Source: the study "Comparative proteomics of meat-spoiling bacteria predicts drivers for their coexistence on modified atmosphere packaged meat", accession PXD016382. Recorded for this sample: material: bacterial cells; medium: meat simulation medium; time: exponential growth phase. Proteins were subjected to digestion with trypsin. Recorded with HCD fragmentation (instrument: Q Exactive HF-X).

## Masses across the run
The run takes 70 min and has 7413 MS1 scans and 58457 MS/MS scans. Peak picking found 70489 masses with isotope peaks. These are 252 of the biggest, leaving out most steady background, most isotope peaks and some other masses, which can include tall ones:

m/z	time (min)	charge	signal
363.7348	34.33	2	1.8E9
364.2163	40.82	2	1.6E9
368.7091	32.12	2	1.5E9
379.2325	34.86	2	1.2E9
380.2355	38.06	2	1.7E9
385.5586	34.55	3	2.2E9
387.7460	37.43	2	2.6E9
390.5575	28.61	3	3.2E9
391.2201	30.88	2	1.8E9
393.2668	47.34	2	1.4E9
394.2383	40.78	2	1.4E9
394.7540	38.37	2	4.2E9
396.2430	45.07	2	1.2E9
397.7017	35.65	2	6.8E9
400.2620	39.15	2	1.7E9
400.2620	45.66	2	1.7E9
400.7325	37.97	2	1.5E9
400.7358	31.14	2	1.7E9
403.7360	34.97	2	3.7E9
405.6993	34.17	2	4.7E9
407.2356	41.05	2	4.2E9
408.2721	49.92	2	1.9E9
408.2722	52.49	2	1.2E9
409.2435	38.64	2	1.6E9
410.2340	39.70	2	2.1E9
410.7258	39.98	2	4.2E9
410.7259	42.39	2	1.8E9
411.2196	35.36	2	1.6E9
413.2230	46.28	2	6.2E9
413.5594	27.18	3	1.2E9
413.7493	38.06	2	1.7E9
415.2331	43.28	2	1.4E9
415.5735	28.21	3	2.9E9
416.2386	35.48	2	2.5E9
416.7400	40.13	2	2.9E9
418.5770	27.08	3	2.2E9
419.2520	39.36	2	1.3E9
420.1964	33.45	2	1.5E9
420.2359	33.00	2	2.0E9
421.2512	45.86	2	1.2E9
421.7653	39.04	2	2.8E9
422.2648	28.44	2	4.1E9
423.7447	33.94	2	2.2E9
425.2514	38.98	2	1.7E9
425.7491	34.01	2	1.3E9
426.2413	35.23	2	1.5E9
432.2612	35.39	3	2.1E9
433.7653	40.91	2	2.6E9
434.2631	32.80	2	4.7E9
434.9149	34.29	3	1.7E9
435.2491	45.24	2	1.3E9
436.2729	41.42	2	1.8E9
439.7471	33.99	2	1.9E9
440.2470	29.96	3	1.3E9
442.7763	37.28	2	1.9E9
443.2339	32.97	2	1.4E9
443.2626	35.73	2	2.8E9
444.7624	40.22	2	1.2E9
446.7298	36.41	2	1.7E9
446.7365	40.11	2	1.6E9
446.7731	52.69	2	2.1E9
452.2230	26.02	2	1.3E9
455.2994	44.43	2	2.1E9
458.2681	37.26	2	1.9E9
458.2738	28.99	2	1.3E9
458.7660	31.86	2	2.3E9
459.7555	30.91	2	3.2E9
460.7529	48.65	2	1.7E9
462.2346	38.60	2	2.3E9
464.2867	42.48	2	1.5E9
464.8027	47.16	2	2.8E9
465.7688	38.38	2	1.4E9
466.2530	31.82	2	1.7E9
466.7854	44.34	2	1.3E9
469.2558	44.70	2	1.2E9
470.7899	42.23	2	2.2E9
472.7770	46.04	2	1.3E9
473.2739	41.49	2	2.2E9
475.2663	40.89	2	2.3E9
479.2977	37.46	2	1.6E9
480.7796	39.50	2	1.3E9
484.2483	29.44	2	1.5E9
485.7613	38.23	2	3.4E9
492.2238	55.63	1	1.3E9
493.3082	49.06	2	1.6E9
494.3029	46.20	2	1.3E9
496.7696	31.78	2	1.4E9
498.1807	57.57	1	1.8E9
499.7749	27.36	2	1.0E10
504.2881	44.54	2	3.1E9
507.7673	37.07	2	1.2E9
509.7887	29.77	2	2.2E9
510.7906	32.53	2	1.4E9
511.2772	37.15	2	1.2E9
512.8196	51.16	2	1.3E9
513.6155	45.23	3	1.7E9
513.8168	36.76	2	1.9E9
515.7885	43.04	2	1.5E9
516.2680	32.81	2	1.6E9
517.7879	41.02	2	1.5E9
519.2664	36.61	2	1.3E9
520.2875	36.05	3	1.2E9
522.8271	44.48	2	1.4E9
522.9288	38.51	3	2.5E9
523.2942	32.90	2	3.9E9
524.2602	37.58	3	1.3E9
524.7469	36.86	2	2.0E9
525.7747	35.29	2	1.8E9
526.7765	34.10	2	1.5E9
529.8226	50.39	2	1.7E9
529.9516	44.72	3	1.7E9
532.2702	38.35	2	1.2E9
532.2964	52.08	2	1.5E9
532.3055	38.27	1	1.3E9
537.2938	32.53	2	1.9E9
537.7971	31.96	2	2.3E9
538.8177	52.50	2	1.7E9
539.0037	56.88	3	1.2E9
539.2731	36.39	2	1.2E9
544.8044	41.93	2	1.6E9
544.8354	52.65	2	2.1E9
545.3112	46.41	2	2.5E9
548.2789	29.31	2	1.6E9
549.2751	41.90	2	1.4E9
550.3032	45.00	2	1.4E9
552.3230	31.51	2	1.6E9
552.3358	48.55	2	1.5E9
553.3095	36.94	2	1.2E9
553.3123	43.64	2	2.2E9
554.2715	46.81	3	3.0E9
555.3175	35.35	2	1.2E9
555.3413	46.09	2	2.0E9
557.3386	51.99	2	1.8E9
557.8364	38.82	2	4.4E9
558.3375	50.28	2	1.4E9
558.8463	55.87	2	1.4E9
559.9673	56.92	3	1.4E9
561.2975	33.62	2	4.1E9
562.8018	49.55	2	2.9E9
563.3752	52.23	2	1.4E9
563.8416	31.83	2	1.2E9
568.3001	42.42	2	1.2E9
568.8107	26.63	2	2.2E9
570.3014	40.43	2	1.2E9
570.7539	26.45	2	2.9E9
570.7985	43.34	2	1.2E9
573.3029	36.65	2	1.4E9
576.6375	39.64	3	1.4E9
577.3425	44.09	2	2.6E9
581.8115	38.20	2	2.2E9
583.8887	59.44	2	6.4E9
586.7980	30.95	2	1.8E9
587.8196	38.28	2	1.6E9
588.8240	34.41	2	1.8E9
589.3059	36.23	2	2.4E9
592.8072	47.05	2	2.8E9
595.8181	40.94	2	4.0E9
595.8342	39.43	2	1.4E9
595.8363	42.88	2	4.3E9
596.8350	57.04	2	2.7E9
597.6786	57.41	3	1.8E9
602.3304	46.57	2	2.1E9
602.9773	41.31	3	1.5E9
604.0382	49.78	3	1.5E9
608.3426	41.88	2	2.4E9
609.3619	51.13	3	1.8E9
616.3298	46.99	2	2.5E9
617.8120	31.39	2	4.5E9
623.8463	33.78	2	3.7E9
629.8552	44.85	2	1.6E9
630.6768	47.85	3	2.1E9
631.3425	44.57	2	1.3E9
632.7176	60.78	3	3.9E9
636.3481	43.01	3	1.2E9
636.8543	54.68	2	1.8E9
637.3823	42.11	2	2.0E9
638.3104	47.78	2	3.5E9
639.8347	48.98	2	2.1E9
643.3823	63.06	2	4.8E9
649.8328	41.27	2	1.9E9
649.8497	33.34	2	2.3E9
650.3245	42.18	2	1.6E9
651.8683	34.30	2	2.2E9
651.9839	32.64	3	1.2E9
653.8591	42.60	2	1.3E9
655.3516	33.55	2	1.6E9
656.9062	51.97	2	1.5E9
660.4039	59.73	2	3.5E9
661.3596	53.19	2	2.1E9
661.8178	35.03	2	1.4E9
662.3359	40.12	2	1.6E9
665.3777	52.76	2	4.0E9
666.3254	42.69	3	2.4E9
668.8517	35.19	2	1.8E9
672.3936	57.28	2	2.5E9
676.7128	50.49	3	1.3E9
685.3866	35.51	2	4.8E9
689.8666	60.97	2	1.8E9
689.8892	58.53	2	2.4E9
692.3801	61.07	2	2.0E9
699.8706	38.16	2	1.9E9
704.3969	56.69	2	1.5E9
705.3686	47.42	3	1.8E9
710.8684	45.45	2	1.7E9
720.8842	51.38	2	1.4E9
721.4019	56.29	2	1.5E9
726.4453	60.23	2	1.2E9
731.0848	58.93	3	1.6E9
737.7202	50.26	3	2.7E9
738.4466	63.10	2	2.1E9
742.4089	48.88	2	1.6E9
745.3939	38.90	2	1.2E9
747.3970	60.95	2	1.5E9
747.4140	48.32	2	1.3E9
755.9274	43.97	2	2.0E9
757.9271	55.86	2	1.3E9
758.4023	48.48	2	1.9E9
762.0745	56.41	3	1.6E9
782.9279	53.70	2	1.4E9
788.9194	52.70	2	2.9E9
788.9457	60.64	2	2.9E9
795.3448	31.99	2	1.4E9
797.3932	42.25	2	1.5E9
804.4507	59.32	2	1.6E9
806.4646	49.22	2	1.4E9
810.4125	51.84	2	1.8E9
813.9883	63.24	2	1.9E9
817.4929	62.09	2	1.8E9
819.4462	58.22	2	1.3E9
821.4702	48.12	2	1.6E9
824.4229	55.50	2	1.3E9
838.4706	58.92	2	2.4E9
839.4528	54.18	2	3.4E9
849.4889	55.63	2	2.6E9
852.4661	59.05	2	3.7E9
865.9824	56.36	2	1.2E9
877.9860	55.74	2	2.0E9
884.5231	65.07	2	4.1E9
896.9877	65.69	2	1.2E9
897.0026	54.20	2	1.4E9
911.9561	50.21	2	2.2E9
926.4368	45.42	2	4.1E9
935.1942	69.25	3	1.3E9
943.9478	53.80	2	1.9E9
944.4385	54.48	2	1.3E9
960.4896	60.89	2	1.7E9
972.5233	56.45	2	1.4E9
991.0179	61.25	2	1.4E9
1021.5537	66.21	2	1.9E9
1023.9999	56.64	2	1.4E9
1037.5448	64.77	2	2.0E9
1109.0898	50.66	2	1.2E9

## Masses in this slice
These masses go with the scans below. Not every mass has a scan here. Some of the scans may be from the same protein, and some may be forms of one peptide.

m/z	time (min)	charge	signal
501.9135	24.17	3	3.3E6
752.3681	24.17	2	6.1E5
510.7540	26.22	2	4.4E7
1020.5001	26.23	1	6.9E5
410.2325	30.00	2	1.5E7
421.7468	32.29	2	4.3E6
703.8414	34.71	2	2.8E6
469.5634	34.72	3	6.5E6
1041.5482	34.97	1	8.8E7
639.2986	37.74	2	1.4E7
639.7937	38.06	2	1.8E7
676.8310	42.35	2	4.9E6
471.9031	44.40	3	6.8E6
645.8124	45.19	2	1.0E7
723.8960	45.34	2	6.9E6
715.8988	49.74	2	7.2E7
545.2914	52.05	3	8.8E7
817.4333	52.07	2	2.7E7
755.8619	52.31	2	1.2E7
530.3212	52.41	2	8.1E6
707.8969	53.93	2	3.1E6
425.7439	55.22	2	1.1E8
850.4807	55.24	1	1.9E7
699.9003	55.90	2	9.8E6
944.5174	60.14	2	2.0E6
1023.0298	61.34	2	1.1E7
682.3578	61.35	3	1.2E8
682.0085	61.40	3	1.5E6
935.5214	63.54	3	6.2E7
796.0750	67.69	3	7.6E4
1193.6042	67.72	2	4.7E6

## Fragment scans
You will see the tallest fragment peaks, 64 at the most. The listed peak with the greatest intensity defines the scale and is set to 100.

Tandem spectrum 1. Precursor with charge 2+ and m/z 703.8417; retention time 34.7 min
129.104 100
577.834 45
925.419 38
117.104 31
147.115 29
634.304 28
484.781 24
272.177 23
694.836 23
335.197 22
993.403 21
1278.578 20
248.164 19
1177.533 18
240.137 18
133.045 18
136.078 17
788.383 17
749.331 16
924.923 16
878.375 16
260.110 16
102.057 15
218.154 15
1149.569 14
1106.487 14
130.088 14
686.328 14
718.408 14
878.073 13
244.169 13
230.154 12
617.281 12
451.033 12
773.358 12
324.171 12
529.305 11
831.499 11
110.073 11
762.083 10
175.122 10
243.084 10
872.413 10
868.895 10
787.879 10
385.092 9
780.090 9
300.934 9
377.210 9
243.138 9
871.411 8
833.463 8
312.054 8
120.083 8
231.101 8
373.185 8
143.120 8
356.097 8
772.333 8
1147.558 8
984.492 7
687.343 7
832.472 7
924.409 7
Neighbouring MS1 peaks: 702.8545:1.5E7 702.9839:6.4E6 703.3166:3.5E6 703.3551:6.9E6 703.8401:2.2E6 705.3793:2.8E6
Ranked matches: {"KTALDEN[+0.9840]GEWSR": "high"}
Fragment ions: 634.304 is y5, 694.836 is p-H2O++, 993.403 is y8, 1278.578 is y11, 1177.533 is y10, 749.331 is y6, 878.375 is y7, 102.057 is E immonium, 1106.487 is y9, 230.154 is b2, 617.281 is y5-NH3, 529.305 is b5, 175.122 is y1

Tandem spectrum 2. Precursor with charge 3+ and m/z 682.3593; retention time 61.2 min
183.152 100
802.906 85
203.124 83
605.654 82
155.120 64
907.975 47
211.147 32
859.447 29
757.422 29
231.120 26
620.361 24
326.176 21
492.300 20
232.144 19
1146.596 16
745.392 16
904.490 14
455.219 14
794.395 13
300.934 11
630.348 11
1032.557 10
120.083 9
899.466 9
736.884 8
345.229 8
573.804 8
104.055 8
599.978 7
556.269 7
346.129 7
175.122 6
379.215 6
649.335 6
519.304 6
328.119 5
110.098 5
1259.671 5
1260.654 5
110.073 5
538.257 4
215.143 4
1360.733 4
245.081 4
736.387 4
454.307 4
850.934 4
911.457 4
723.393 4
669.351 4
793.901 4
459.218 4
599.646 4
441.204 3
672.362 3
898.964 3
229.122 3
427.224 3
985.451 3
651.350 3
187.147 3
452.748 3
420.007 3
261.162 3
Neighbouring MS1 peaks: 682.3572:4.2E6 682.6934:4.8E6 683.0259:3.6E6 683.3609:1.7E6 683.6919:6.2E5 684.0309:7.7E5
Ranked matches: {"VMPIDETLNQFHQFLGR": "high"}
Fragment ions: 183.152 is internal-PI-CO, 802.906 is y13++, 203.124 is a2, 605.654 is y15+++, 907.975 is y15++, 211.147 is internal-PI, 859.447 is y14++, 757.422 is y6, 231.120 is b2, 620.361 is y5, 326.176 is internal-PID, 492.300 is y4, 232.144 is y2, 1146.596 is y9, 745.392 is y12++, 904.490 is y7, 455.219 is internal-PIDE, 794.395 is y13-NH3++, 630.348 is y10++, 1032.557 is y8, 120.083 is F immonium, 899.466 is b8, 736.884 is y12-NH3++, 345.229 is y3, 573.804 is y9++, 104.055 is M immonium, 556.269 is internal-PIDET, 346.129 is internal-DET, 175.122 is y1, 379.215 is y6++, 649.335 is y16+++, 328.119 is internal-DET-H2O, 1259.671 is y10, 110.073 is H immonium, 215.143 is internal-TL, 1360.733 is y11, 245.081 is internal-DE, 736.387 is y12-H2O++, 850.934 is y14-NH3++, 669.351 is internal-PIDETL, 793.901 is y13-H2O++, 459.218 is internal-IDET, 672.362 is y11-NH3++, 898.964 is y15-H2O++, 229.122 is internal-ID, 187.147 is internal-TL-CO, 452.748 is y7++, 261.162 is internal-FL

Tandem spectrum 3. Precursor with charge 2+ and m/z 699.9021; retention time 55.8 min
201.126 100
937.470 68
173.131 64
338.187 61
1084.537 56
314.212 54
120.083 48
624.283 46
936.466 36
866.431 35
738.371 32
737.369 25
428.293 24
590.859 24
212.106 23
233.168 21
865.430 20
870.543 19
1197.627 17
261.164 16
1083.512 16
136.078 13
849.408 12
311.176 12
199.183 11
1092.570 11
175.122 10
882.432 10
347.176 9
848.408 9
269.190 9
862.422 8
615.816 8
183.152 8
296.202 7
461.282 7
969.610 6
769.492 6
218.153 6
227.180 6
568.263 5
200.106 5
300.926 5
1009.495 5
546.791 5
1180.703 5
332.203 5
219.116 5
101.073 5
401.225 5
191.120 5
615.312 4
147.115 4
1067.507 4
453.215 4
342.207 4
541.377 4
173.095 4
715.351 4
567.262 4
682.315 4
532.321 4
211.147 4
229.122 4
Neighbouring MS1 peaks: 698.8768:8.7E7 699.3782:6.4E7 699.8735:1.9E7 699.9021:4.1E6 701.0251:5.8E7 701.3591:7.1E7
Ranked matches: {"MSPNVTDIIPIAK": "fairly high"}
Fragment ions: 201.126 is y2-NH3, 314.212 is y3-NH3, 428.293 is y4, 590.859 is y11++, 870.543 is y8, 311.176 is internal-PNV, 969.610 is y9, 769.492 is y7, 218.153 is y2, 1180.703 is y11, 147.115 is y1, 342.207 is internal-DII, 541.377 is y5
Likely also present: SLLFAQLGNDYR, charge 2, m/z 698.88; its peaks: 175.122 is y1, 338.187 is y2, 453.215 is y3, 461.282 is b4, 532.321 is b5, 567.262 is y4, 624.283 is y5, 737.369 is y6, 865.430 is y7, 936.466 is y8

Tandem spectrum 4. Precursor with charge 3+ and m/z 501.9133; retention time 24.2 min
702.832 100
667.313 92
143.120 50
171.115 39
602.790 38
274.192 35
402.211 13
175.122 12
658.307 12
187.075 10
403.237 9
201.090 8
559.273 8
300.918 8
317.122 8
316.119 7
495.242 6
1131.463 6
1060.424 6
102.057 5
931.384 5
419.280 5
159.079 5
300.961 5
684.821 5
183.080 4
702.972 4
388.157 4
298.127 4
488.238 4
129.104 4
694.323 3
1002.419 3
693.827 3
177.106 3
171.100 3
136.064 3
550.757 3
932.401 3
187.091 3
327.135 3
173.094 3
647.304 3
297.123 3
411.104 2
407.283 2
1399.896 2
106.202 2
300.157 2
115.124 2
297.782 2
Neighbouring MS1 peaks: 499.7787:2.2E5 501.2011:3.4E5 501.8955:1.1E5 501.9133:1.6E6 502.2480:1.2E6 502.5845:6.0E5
Ranked matches: {"VAESQADREDEVR": "high"}
Fragment ions: 702.832 is y12++, 667.313 is y11++, 143.120 is a2, 171.115 is b2, 602.790 is y10++, 274.192 is y2, 402.211 is y6++, 175.122 is y1, 658.307 is y11-H2O++, 187.075 is internal-AD, 403.237 is y3, 201.090 is internal-AE, 559.273 is y9++, 495.242 is y8++, 102.057 is E immonium, 159.079 is internal-AD-CO, 183.080 is internal-AE-H2O, 694.323 is y12-NH3++, 693.827 is y12-H2O++, 550.757 is y9-NH3++, 173.094 is internal-AE-CO, 647.304 is y5, 300.157 is b3

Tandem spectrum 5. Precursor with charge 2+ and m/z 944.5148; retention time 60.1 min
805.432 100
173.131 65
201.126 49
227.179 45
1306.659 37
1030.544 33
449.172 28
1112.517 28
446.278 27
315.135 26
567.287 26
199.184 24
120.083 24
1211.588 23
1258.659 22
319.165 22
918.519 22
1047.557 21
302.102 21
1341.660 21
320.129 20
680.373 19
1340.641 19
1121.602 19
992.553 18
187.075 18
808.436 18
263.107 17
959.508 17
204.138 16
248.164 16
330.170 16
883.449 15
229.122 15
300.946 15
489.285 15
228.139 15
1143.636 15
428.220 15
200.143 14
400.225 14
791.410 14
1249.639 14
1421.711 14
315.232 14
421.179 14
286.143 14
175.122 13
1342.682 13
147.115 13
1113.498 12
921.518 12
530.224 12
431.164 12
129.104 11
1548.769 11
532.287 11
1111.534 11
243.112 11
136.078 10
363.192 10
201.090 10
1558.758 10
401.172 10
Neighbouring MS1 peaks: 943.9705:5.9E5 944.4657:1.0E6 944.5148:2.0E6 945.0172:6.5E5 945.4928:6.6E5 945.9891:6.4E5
Ranked matches: {"ILINQGW[+15.9949]ELPFDGTIR": "fairly high"}
Fragment ions: 805.432 is y7, 227.179 is b2, 1306.659 is y11, 1030.544 is y9-NH3, 446.278 is y4, 199.184 is a2, 120.083 is F immonium, 918.519 is y8, 1047.557 is y9, 320.129 is internal-FDG, 1249.639 is y10, 421.179 is internal-FDGT, 175.122 is y1, 1548.769 is y13

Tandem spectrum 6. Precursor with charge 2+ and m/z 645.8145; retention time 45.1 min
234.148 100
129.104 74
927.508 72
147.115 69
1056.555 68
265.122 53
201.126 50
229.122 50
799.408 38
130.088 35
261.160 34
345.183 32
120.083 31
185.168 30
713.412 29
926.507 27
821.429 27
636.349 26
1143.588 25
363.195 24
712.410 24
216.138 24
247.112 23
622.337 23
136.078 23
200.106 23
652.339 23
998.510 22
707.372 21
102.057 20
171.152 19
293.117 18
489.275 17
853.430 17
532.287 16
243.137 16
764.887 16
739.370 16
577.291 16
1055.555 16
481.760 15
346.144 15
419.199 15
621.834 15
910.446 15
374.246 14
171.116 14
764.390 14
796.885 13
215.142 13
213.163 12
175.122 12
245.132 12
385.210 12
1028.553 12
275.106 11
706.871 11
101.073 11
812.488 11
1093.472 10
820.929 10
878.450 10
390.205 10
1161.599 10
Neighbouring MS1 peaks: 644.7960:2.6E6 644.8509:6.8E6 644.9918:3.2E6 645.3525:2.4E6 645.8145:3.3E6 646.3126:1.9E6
Ranked matches: {"EYAQFYDLNK": "high"}
Fragment ions: 129.104 is y1-H2O, 147.115 is y1, 265.122 is a2, 799.408 is y6, 130.088 is y1-NH3, 261.160 is y2, 120.083 is F immonium, 136.078 is Y immonium, 652.339 is y5, 998.510 is y8, 102.057 is a1, 293.117 is b2, 489.275 is y4, 346.144 is b3-H2O, 910.446 is y7-NH3, 374.246 is y3, 275.106 is b2-H2O, 101.073 is Q immonium

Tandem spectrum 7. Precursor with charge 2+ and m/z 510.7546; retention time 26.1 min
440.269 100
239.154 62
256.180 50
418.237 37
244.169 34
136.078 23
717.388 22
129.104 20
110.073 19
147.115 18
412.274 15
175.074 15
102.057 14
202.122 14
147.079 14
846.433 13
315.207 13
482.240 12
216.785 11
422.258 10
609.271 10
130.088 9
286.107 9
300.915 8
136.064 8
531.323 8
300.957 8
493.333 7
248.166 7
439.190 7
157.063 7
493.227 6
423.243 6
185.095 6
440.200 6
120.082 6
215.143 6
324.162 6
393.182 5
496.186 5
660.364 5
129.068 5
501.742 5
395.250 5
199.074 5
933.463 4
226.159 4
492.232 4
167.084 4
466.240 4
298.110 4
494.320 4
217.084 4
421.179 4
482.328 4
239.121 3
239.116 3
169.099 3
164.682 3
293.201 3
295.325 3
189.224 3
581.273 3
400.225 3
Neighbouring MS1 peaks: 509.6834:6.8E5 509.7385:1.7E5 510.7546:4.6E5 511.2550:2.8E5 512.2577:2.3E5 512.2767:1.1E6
Ranked matches: {"SSEGELPSSK": "high"}
Fragment ions: 418.237 is y4, 717.388 is y7, 129.104 is y1-H2O, 147.115 is y1, 175.074 is b2, 102.057 is E immonium, 147.079 is a2, 846.433 is y8, 130.088 is y1-NH3, 286.107 is b3-H2O, 531.323 is y5, 157.063 is b2-H2O, 660.364 is y6, 501.742 is p-H2O++, 933.463 is y9, 400.225 is y4-H2O

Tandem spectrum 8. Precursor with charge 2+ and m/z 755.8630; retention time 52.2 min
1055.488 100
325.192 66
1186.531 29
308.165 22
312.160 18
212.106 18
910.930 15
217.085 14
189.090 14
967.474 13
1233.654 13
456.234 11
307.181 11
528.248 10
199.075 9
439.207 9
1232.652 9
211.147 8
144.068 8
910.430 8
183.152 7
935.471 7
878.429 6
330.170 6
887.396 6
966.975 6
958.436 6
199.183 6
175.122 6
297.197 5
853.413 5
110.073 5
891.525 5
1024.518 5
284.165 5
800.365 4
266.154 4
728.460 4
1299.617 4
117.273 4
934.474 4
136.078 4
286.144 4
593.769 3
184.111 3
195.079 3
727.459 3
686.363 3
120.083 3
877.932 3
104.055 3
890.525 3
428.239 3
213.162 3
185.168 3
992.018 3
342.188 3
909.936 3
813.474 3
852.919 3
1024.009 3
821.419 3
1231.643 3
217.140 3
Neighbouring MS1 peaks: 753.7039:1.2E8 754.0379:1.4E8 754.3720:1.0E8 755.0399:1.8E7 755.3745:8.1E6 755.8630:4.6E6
Ranked matches: {"NPIMPASGC[+57.0215]FGFGR": "high"}
Fragment ions: 1055.488 is y10, 325.192 is b3, 1186.531 is y11, 308.165 is b3-NH3, 212.106 is b2, 456.234 is b4, 307.181 is b3-H2O, 528.248 is y10++, 439.207 is b4-NH3, 211.147 is internal-PI, 183.152 is internal-PI-CO, 887.396 is y8, 958.436 is y9, 175.122 is y1, 297.197 is a3, 800.365 is y7, 1299.617 is y12, 593.769 is y11++, 184.111 is a2, 195.079 is b2-NH3, 120.083 is F immonium, 104.055 is M immonium, 428.239 is a4, 342.188 is internal-PIM

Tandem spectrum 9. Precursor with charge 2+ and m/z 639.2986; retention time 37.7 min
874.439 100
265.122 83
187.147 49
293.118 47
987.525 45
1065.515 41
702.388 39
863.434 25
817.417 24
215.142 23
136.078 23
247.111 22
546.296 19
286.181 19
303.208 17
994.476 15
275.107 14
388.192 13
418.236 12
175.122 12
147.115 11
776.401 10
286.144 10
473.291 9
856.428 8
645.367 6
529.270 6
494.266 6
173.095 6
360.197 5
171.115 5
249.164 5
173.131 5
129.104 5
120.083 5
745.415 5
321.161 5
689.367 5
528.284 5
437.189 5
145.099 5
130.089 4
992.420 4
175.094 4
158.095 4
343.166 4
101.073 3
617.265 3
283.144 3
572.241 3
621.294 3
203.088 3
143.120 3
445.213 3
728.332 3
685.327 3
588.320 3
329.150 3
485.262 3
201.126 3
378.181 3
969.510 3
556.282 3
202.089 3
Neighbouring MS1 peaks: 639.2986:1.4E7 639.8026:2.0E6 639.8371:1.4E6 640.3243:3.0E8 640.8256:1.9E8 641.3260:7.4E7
Ranked matches: {"TALDENGEWSR": "fairly high"}
Fragment ions: 286.181 is b3, 175.122 is y1, 173.095 is b2, 145.099 is a2, 992.420 is y8, 158.095 is y1-NH3, 617.265 is y5-NH3

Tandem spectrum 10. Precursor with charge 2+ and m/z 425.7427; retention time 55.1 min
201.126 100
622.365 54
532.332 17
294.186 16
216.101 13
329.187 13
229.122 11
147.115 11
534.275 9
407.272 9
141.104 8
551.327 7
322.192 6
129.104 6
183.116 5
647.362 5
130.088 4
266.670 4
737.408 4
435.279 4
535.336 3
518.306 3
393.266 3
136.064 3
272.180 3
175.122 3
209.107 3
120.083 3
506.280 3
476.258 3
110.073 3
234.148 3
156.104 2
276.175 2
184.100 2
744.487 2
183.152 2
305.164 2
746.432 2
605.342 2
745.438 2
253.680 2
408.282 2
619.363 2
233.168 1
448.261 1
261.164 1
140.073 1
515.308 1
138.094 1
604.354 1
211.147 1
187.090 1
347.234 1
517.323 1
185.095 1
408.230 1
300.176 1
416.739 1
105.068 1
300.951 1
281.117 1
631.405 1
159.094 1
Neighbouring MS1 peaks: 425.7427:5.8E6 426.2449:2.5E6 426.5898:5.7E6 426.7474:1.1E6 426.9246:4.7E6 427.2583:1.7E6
Ranked matches: {"DLSQLFK": "fairly high"}
Fragment ions: 201.126 is a2, 622.365 is y5, 294.186 is y2, 216.101 is internal-SQ, 329.187 is internal-LSQ, 229.122 is b2, 147.115 is y1, 407.272 is y3, 129.104 is y1-H2O, 130.088 is y1-NH3, 535.336 is y4, 518.306 is y4-NH3, 120.083 is F immonium, 476.258 is internal-SQLF, 276.175 is y2-H2O, 605.342 is y5-NH3, 233.168 is internal-LF-CO, 261.164 is internal-LF, 604.354 is y5-H2O, 517.323 is y4-H2O, 416.739 is p-H2O++

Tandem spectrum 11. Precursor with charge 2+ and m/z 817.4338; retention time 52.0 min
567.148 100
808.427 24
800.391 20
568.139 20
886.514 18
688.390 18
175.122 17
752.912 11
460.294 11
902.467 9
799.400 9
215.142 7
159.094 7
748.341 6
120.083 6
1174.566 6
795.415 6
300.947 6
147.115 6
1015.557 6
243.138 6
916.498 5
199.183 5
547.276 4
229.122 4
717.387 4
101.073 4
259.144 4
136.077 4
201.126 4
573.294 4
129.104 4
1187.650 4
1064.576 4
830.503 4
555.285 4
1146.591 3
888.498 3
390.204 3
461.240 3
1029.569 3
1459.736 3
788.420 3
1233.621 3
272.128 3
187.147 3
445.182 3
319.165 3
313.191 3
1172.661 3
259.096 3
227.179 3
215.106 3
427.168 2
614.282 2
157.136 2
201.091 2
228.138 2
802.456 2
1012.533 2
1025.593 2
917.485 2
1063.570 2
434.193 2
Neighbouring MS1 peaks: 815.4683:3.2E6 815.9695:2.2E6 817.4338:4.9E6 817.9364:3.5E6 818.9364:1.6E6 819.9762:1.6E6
Ranked matches: {"EEWFRPTVEALTR": "high"}
Fragment ions: 808.427 is p-H2O++, 886.514 is y8, 688.390 is y11++, 175.122 is y1, 752.912 is y12++, 460.294 is y4, 159.094 is W immonium, 748.341 is b5, 120.083 is F immonium, 1174.566 is b9, 259.144 is y2-NH3, 1459.736 is b12, 445.182 is b3, 1172.661 is y10-NH3, 259.096 is b2, 427.168 is b3-H2O, 1025.593 is y9-NH3

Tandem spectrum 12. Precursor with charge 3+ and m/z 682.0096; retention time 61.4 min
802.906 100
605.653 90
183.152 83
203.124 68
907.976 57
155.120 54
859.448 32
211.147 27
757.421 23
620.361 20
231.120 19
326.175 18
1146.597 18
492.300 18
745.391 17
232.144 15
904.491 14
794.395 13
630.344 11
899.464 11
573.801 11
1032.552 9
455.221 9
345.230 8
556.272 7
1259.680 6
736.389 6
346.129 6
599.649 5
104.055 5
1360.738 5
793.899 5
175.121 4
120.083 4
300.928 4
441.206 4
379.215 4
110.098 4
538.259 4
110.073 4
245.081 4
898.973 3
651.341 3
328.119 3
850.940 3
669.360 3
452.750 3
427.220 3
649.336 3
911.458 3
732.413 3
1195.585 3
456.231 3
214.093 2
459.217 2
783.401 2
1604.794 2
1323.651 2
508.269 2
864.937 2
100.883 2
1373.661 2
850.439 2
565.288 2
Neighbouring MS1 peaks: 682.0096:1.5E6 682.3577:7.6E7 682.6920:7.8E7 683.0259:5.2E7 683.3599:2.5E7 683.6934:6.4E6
Ranked matches: no peptide assigned

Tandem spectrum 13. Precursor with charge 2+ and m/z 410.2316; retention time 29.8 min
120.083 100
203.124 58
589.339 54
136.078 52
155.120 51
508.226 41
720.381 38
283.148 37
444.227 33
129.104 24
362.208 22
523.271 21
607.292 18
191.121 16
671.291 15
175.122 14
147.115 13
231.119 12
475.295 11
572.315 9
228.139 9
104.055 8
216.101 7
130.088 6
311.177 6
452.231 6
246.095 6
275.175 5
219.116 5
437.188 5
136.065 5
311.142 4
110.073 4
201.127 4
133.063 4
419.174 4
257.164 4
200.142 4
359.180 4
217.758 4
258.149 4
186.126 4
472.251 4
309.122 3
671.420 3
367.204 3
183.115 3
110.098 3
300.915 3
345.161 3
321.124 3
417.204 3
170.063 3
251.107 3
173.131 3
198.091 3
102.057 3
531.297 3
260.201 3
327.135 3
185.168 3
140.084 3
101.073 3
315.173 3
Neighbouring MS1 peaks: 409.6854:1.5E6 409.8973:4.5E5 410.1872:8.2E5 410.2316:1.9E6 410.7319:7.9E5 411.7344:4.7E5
Ranked matches: {"VMNLSQK": "high"}
Fragment ions: 203.124 is a2, 589.339 is y5, 720.381 is y6, 129.104 is y1-H2O, 362.208 is y3, 147.115 is y1, 231.119 is b2, 475.295 is y4, 572.315 is y5-NH3, 104.055 is M immonium, 130.088 is y1-NH3, 275.175 is y2, 257.164 is y2-H2O, 359.180 is internal-MNL, 258.149 is y2-NH3, 345.161 is b3, 101.073 is Q immonium, 315.173 is internal-NLS

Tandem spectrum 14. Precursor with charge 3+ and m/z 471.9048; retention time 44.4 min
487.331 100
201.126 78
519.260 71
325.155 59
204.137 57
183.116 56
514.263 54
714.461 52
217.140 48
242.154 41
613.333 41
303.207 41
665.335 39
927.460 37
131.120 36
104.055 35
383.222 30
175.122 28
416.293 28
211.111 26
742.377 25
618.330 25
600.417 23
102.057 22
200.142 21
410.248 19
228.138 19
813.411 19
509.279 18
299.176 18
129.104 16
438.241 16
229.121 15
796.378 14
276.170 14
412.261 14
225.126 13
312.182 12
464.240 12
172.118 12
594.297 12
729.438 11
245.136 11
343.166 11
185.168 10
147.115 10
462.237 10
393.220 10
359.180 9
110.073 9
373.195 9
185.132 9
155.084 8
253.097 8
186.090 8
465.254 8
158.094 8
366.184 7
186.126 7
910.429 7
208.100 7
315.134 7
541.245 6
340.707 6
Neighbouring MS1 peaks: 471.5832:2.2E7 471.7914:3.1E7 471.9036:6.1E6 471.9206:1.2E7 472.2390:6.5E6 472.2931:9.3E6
Ranked matches: {"HDIVEAMVGGETR": "high"}
Fragment ions: 519.260 is y5, 665.335 is b6, 104.055 is M immonium, 175.122 is y1, 618.330 is y6, 102.057 is E immonium, 796.378 is b7, 276.170 is y2, 594.297 is b5, 462.237 is y4, 110.073 is H immonium, 253.097 is b2, 465.254 is b4, 158.094 is y1-NH3, 366.184 is b3
Likely also present: EVNIALVGK, charge 2, m/z 471.79; its peaks: 147.115 is y1, 204.137 is y2, 229.121 is b2, 303.207 is y3, 343.166 is b3, 416.293 is y4, 487.331 is y5, 600.417 is y6, 714.461 is y7

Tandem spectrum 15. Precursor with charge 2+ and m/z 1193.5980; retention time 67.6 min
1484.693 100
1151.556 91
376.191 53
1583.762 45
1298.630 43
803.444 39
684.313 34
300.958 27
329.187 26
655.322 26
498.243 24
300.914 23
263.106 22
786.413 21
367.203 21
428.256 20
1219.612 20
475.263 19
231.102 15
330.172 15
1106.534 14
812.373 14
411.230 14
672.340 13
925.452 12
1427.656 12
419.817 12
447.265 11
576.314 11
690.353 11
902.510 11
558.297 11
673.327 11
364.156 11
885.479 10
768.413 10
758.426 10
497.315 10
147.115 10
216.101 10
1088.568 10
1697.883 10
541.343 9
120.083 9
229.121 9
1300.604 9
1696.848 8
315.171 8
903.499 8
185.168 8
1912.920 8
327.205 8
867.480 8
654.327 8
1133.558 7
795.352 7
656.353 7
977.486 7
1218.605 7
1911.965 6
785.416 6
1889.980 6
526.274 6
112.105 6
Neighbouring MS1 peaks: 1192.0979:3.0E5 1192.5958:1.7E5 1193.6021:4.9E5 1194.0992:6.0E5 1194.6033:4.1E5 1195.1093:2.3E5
Ranked matches: {"FDLVTNLVGEFPELQGEMGYK": "fairly high"}
Fragment ions: 1484.693 is y13, 1151.556 is y10, 376.191 is b3, 1583.762 is y14, 1298.630 is y11, 803.444 is b7, 684.313 is y6, 329.187 is internal-TNL, 498.243 is y4, 263.106 is b2, 786.413 is b7-NH3, 367.203 is y3, 428.256 is internal-LVTN, 475.263 is b4, 812.373 is y7, 672.340 is b6-H2O, 925.452 is y8, 1427.656 is y12, 447.265 is a4, 576.314 is b5, 690.353 is b6, 902.510 is b8, 558.297 is b5-H2O, 673.327 is b6-NH3, 885.479 is b8-NH3, 147.115 is y1, 216.101 is internal-TN, 1088.568 is b10, 120.083 is F immonium, 229.121 is internal-DL, 1696.848 is y15, 315.171 is internal-VTN, 327.205 is internal-NLV, 1133.558 is y10-H2O, 795.352 is y7-NH3, 1218.605 is b11-NH3, 1911.965 is y17

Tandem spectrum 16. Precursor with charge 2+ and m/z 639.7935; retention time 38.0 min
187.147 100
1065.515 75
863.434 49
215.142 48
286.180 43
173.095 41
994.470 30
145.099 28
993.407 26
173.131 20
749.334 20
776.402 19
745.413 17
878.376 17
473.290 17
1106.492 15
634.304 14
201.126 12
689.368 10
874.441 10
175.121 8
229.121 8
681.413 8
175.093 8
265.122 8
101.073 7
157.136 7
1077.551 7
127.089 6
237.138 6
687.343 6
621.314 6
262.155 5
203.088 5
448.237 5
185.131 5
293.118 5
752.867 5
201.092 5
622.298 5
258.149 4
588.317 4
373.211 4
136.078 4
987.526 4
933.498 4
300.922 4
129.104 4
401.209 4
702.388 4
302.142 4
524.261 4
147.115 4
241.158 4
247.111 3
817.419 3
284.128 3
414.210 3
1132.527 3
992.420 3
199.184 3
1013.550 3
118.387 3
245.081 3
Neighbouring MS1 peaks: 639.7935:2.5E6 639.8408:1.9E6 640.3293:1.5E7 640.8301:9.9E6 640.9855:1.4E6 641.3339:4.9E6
Compared with scan 9, this peptide measures about 0.99 Da heavier. Shared peaks include scan 9's b2, b3 and y1. Shifted by that mass: that scan's y8 to 993.407.
Ranked matches: {"TALDEN[+0.9840]GEWSR": "high"}
Fragment ions: 286.180 is b3, 173.095 is b2, 145.099 is a2, 993.407 is y8, 749.334 is y6, 878.376 is y7, 1106.492 is y9, 634.304 is y5, 175.121 is y1, 262.155 is y2, 448.237 is y3, 373.211 is a4, 401.209 is b4

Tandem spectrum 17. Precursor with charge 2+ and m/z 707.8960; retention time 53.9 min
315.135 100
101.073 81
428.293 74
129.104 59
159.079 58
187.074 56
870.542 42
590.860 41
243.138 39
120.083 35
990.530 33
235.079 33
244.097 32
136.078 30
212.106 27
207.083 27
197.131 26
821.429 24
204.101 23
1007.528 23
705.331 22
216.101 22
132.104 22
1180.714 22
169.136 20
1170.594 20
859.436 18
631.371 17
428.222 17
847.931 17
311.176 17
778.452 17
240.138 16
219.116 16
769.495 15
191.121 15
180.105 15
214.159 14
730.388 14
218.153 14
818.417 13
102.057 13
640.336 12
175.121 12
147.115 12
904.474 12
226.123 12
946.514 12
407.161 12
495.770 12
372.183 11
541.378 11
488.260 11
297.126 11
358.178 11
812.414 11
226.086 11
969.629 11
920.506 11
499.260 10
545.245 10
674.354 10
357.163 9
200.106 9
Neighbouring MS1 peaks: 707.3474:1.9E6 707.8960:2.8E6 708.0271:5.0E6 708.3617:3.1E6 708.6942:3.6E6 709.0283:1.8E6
Compared with scan 3, the neutral mass is about 15.99 Da heavier. Recurring here: that scan's y1, y2, y4, y5, y7, y8, y11 and y11++.
Ranked matches: {"M[+15.9949]SPNVTDIIPIAK": "high"}
Fragment ions: 428.293 is y4, 129.104 is y1-H2O, 870.542 is y8, 590.860 is y11++, 235.079 is b2, 207.083 is a2, 1180.714 is y11, 311.176 is internal-PNV, 769.495 is y7, 218.153 is y2, 640.336 is internal-PNVTDI, 147.115 is y1, 541.378 is y5, 545.245 is b5
Likely also present: DAQIAFEKNDPDFKLEEI, charge 3, m/z 708.03; its peaks: 132.104 is y1, 187.074 is b2, 315.135 is b3, 428.222 is b4, 499.260 is b5, 778.452 is y6, 990.530 is y8

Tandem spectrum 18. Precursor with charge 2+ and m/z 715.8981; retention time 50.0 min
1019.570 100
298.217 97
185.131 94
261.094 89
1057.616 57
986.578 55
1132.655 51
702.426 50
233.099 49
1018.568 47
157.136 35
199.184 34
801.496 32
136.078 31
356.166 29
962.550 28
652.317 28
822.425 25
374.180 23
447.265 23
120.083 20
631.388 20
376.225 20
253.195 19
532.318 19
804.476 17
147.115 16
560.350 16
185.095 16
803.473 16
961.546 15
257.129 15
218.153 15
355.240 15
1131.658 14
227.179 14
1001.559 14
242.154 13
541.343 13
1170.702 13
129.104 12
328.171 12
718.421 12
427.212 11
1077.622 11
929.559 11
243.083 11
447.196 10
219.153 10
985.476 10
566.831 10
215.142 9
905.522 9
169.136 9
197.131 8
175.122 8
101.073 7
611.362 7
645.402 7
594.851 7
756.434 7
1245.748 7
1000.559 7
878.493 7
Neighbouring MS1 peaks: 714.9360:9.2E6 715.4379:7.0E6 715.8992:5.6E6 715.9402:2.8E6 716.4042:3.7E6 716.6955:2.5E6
Ranked matches: {"EMIAGQVAALATQK": "high"}
Fragment ions: 261.094 is b2, 1057.616 is y11, 986.578 is y10, 702.426 is y7, 233.099 is a2, 801.496 is y8, 356.166 is b3-H2O, 374.180 is b3, 447.265 is y4, 631.388 is y6, 376.225 is y3, 147.115 is y1, 560.350 is y5, 257.129 is internal-AGQ, 355.240 is internal-VAAL, 242.154 is internal-IAG, 1170.702 is y12, 129.104 is y1-H2O, 427.212 is b4-H2O, 929.559 is y9, 243.083 is b2-H2O, 101.073 is Q immonium
Likely also present: ALIIGGTGTIGSAVAK, charge 2, m/z 714.93; its peaks: 185.131 is b2, 218.153 is y2, 298.217 is b3, 532.318 is y6, 645.402 is y7, 803.473 is y9, 961.546 is y11, 1018.568 is y12, 1131.658 is y13

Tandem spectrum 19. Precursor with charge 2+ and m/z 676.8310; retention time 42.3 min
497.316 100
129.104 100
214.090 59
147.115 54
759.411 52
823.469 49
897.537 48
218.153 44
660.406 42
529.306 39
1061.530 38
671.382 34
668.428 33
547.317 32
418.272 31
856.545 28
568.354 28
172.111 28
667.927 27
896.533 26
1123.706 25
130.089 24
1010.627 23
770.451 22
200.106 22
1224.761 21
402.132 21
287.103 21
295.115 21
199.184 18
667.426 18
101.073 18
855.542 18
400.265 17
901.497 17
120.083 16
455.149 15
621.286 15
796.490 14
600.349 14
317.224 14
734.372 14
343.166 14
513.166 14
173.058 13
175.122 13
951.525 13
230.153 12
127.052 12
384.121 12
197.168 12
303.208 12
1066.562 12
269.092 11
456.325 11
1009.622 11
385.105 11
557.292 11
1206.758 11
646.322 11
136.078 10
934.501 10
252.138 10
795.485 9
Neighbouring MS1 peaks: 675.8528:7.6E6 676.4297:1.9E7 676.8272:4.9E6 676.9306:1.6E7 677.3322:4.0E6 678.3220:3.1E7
Ranked matches: {"N[+0.9840]GNDQYLETVAK": "high"}
Fragment ions: 129.104 is y1-H2O, 147.115 is y1, 823.469 is y7, 218.153 is y2, 660.406 is y6, 529.306 is y5-H2O, 547.317 is y5, 418.272 is y4, 130.089 is y1-NH3, 402.132 is b4, 287.103 is b3, 101.073 is Q immonium, 400.265 is y4-H2O, 317.224 is y3, 513.166 is b5-NH3, 173.058 is b2, 951.525 is y8, 384.121 is b4-H2O, 1066.562 is y9, 269.092 is b3-H2O, 385.105 is b4-NH3, 136.078 is Y immonium, 934.501 is y8-NH3

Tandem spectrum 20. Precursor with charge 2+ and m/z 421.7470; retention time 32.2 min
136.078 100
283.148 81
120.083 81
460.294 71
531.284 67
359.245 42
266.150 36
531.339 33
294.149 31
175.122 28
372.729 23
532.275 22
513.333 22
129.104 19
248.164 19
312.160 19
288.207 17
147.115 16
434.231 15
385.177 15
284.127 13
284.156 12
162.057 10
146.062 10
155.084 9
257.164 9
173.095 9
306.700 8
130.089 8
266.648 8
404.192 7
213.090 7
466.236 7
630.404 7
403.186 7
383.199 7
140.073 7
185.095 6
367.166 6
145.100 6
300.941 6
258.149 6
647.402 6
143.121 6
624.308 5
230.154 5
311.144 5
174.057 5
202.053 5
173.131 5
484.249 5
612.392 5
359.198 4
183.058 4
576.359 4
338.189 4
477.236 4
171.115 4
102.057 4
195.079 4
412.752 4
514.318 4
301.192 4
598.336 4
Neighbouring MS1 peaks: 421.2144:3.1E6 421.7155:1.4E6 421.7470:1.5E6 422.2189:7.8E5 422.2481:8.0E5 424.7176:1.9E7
Ranked matches: {"[-18.0106]-ETVATAIR": "medium"}
Fragment ions: 460.294 is y4, 359.245 is y3, 294.149 is b3-H2O, 175.122 is y1, 312.160 is b3, 288.207 is y2, 257.164 is y5-H2O++, 306.700 is y6-H2O++, 213.090 is b2, 466.236 is b5-H2O, 630.404 is y6, 383.199 is b4, 185.095 is a2, 484.249 is b5, 612.392 is y6-H2O, 102.057 is E immonium, 195.079 is b2-H2O

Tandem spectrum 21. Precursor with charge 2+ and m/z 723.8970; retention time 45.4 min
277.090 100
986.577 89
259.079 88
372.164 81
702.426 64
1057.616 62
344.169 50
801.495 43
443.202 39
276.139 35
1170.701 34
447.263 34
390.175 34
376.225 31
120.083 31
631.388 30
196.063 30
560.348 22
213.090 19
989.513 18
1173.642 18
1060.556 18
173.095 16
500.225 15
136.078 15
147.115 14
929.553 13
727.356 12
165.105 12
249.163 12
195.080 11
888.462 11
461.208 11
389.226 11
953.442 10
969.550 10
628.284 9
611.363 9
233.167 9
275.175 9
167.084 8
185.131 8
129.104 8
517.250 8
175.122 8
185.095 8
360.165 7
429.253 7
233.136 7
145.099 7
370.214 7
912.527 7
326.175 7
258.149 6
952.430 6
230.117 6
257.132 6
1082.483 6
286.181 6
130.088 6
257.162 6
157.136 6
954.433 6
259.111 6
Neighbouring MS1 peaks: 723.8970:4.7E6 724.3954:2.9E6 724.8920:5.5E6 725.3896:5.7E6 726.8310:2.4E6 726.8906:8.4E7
Relative to scan 18, the neutral mass is about 16.00 Da heavier. Recurring here: that scan's y5, y6, y7, y8, y9, y10, y11 and y12. Shifted by that mass: that scan's b2 to 277.090, b3 to 390.175.
Ranked matches: {"EM[+15.9949]IAGQVAALATQK": "high"}
Fragment ions: 277.090 is b2, 986.577 is y10, 259.079 is b2-H2O, 372.164 is b3-H2O, 702.426 is y7, 1057.616 is y11, 801.495 is y8, 443.202 is b4-H2O, 1170.701 is y12, 447.263 is y4, 390.175 is b3, 376.225 is y3, 631.388 is y6, 560.348 is y5, 213.090 is b2-CH4SO, 173.095 is internal-AT, 500.225 is b5-H2O, 147.115 is y1, 929.553 is y9, 727.356 is b7-H2O, 461.208 is b4, 969.550 is y10-NH3, 628.284 is b6-H2O, 275.175 is y2, 185.131 is internal-IA, 129.104 is y1-H2O, 429.253 is y4-H2O, 145.099 is internal-AT-CO, 370.214 is internal-IAGQ, 912.527 is y9-NH3, 326.175 is b3-CH4SO, 258.149 is y2-NH3, 230.117 is internal-TQ, 286.181 is internal-LAT, 130.088 is y1-NH3, 157.136 is internal-IA-CO

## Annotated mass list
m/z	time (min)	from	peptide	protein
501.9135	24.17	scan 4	VAESQADREDEVR	glyS
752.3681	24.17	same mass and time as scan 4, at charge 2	VAESQADREDEVR	glyS
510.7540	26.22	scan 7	SSEGELPSSK	glyS
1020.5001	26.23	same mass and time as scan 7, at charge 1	SSEGELPSSK	glyS
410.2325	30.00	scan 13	VMNLSQK	glyS
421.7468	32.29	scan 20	[-18.0106]-ETVATAIR (uncertain)	glyS, if the peptide is right
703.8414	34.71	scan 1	KTALDEN[+0.9840]GEWSR	glyS
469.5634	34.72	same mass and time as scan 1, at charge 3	KTALDEN[+0.9840]GEWSR	glyS
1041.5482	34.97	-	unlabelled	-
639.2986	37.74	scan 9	TALDENGEWSR	glyS
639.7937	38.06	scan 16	TALDEN[+0.9840]GEWSR	glyS
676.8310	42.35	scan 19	N[+0.9840]GNDQYLETVAK	glyS
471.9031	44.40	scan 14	HDIVEAMVGGETR	glyS
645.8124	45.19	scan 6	EYAQFYDLNK	pyrD
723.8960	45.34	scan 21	EM[+15.9949]IAGQVAALATQK	glyS
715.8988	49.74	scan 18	EMIAGQVAALATQK	glyS
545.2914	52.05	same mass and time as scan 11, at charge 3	EEWFRPTVEALTR	glyS
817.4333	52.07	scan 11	EEWFRPTVEALTR	glyS
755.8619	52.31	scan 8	NPIMPASGC[+57.0215]FGFGR	pyrD
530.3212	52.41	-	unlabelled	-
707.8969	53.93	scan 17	M[+15.9949]SPNVTDIIPIAK	pyrD
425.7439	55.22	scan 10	DLSQLFK	glyS
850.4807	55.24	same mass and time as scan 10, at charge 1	DLSQLFK	glyS
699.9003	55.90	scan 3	MSPNVTDIIPIAK	pyrD
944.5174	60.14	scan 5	ILINQGW[+15.9949]ELPFDGTIR	glyS
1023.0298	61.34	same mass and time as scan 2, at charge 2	VMPIDETLNQFHQFLGR	glyS
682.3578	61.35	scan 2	VMPIDETLNQFHQFLGR	glyS
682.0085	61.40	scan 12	unlabelled	-
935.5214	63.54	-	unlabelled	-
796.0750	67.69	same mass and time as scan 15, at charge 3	FDLVTNLVGEFPELQGEMGYK	glyS
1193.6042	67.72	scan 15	FDLVTNLVGEFPELQGEMGYK	glyS

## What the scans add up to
- Scans 1, 2, 4, 5, 7, 9, 10, 11, 13, 14, 15, 16, 18, 19 and 21: 13 peptides of Glycine--tRNA ligase beta subunit (glyS, A0A1D2LCX4). These scans cover residues 60-72, 77-88, 220-233, 302-313, 394-414, 437-446, 489-504, 517-533, 546-565 and 576-595 of its 688 residues. Scan 20 may belong here too.
- Scans 3, 6, 8 and 17: 3 peptides of Dihydroorotate dehydrogenase (pyrD, A0A1D2LED0). These scans cover residues 15-38 and 167-179 of its 308 residues.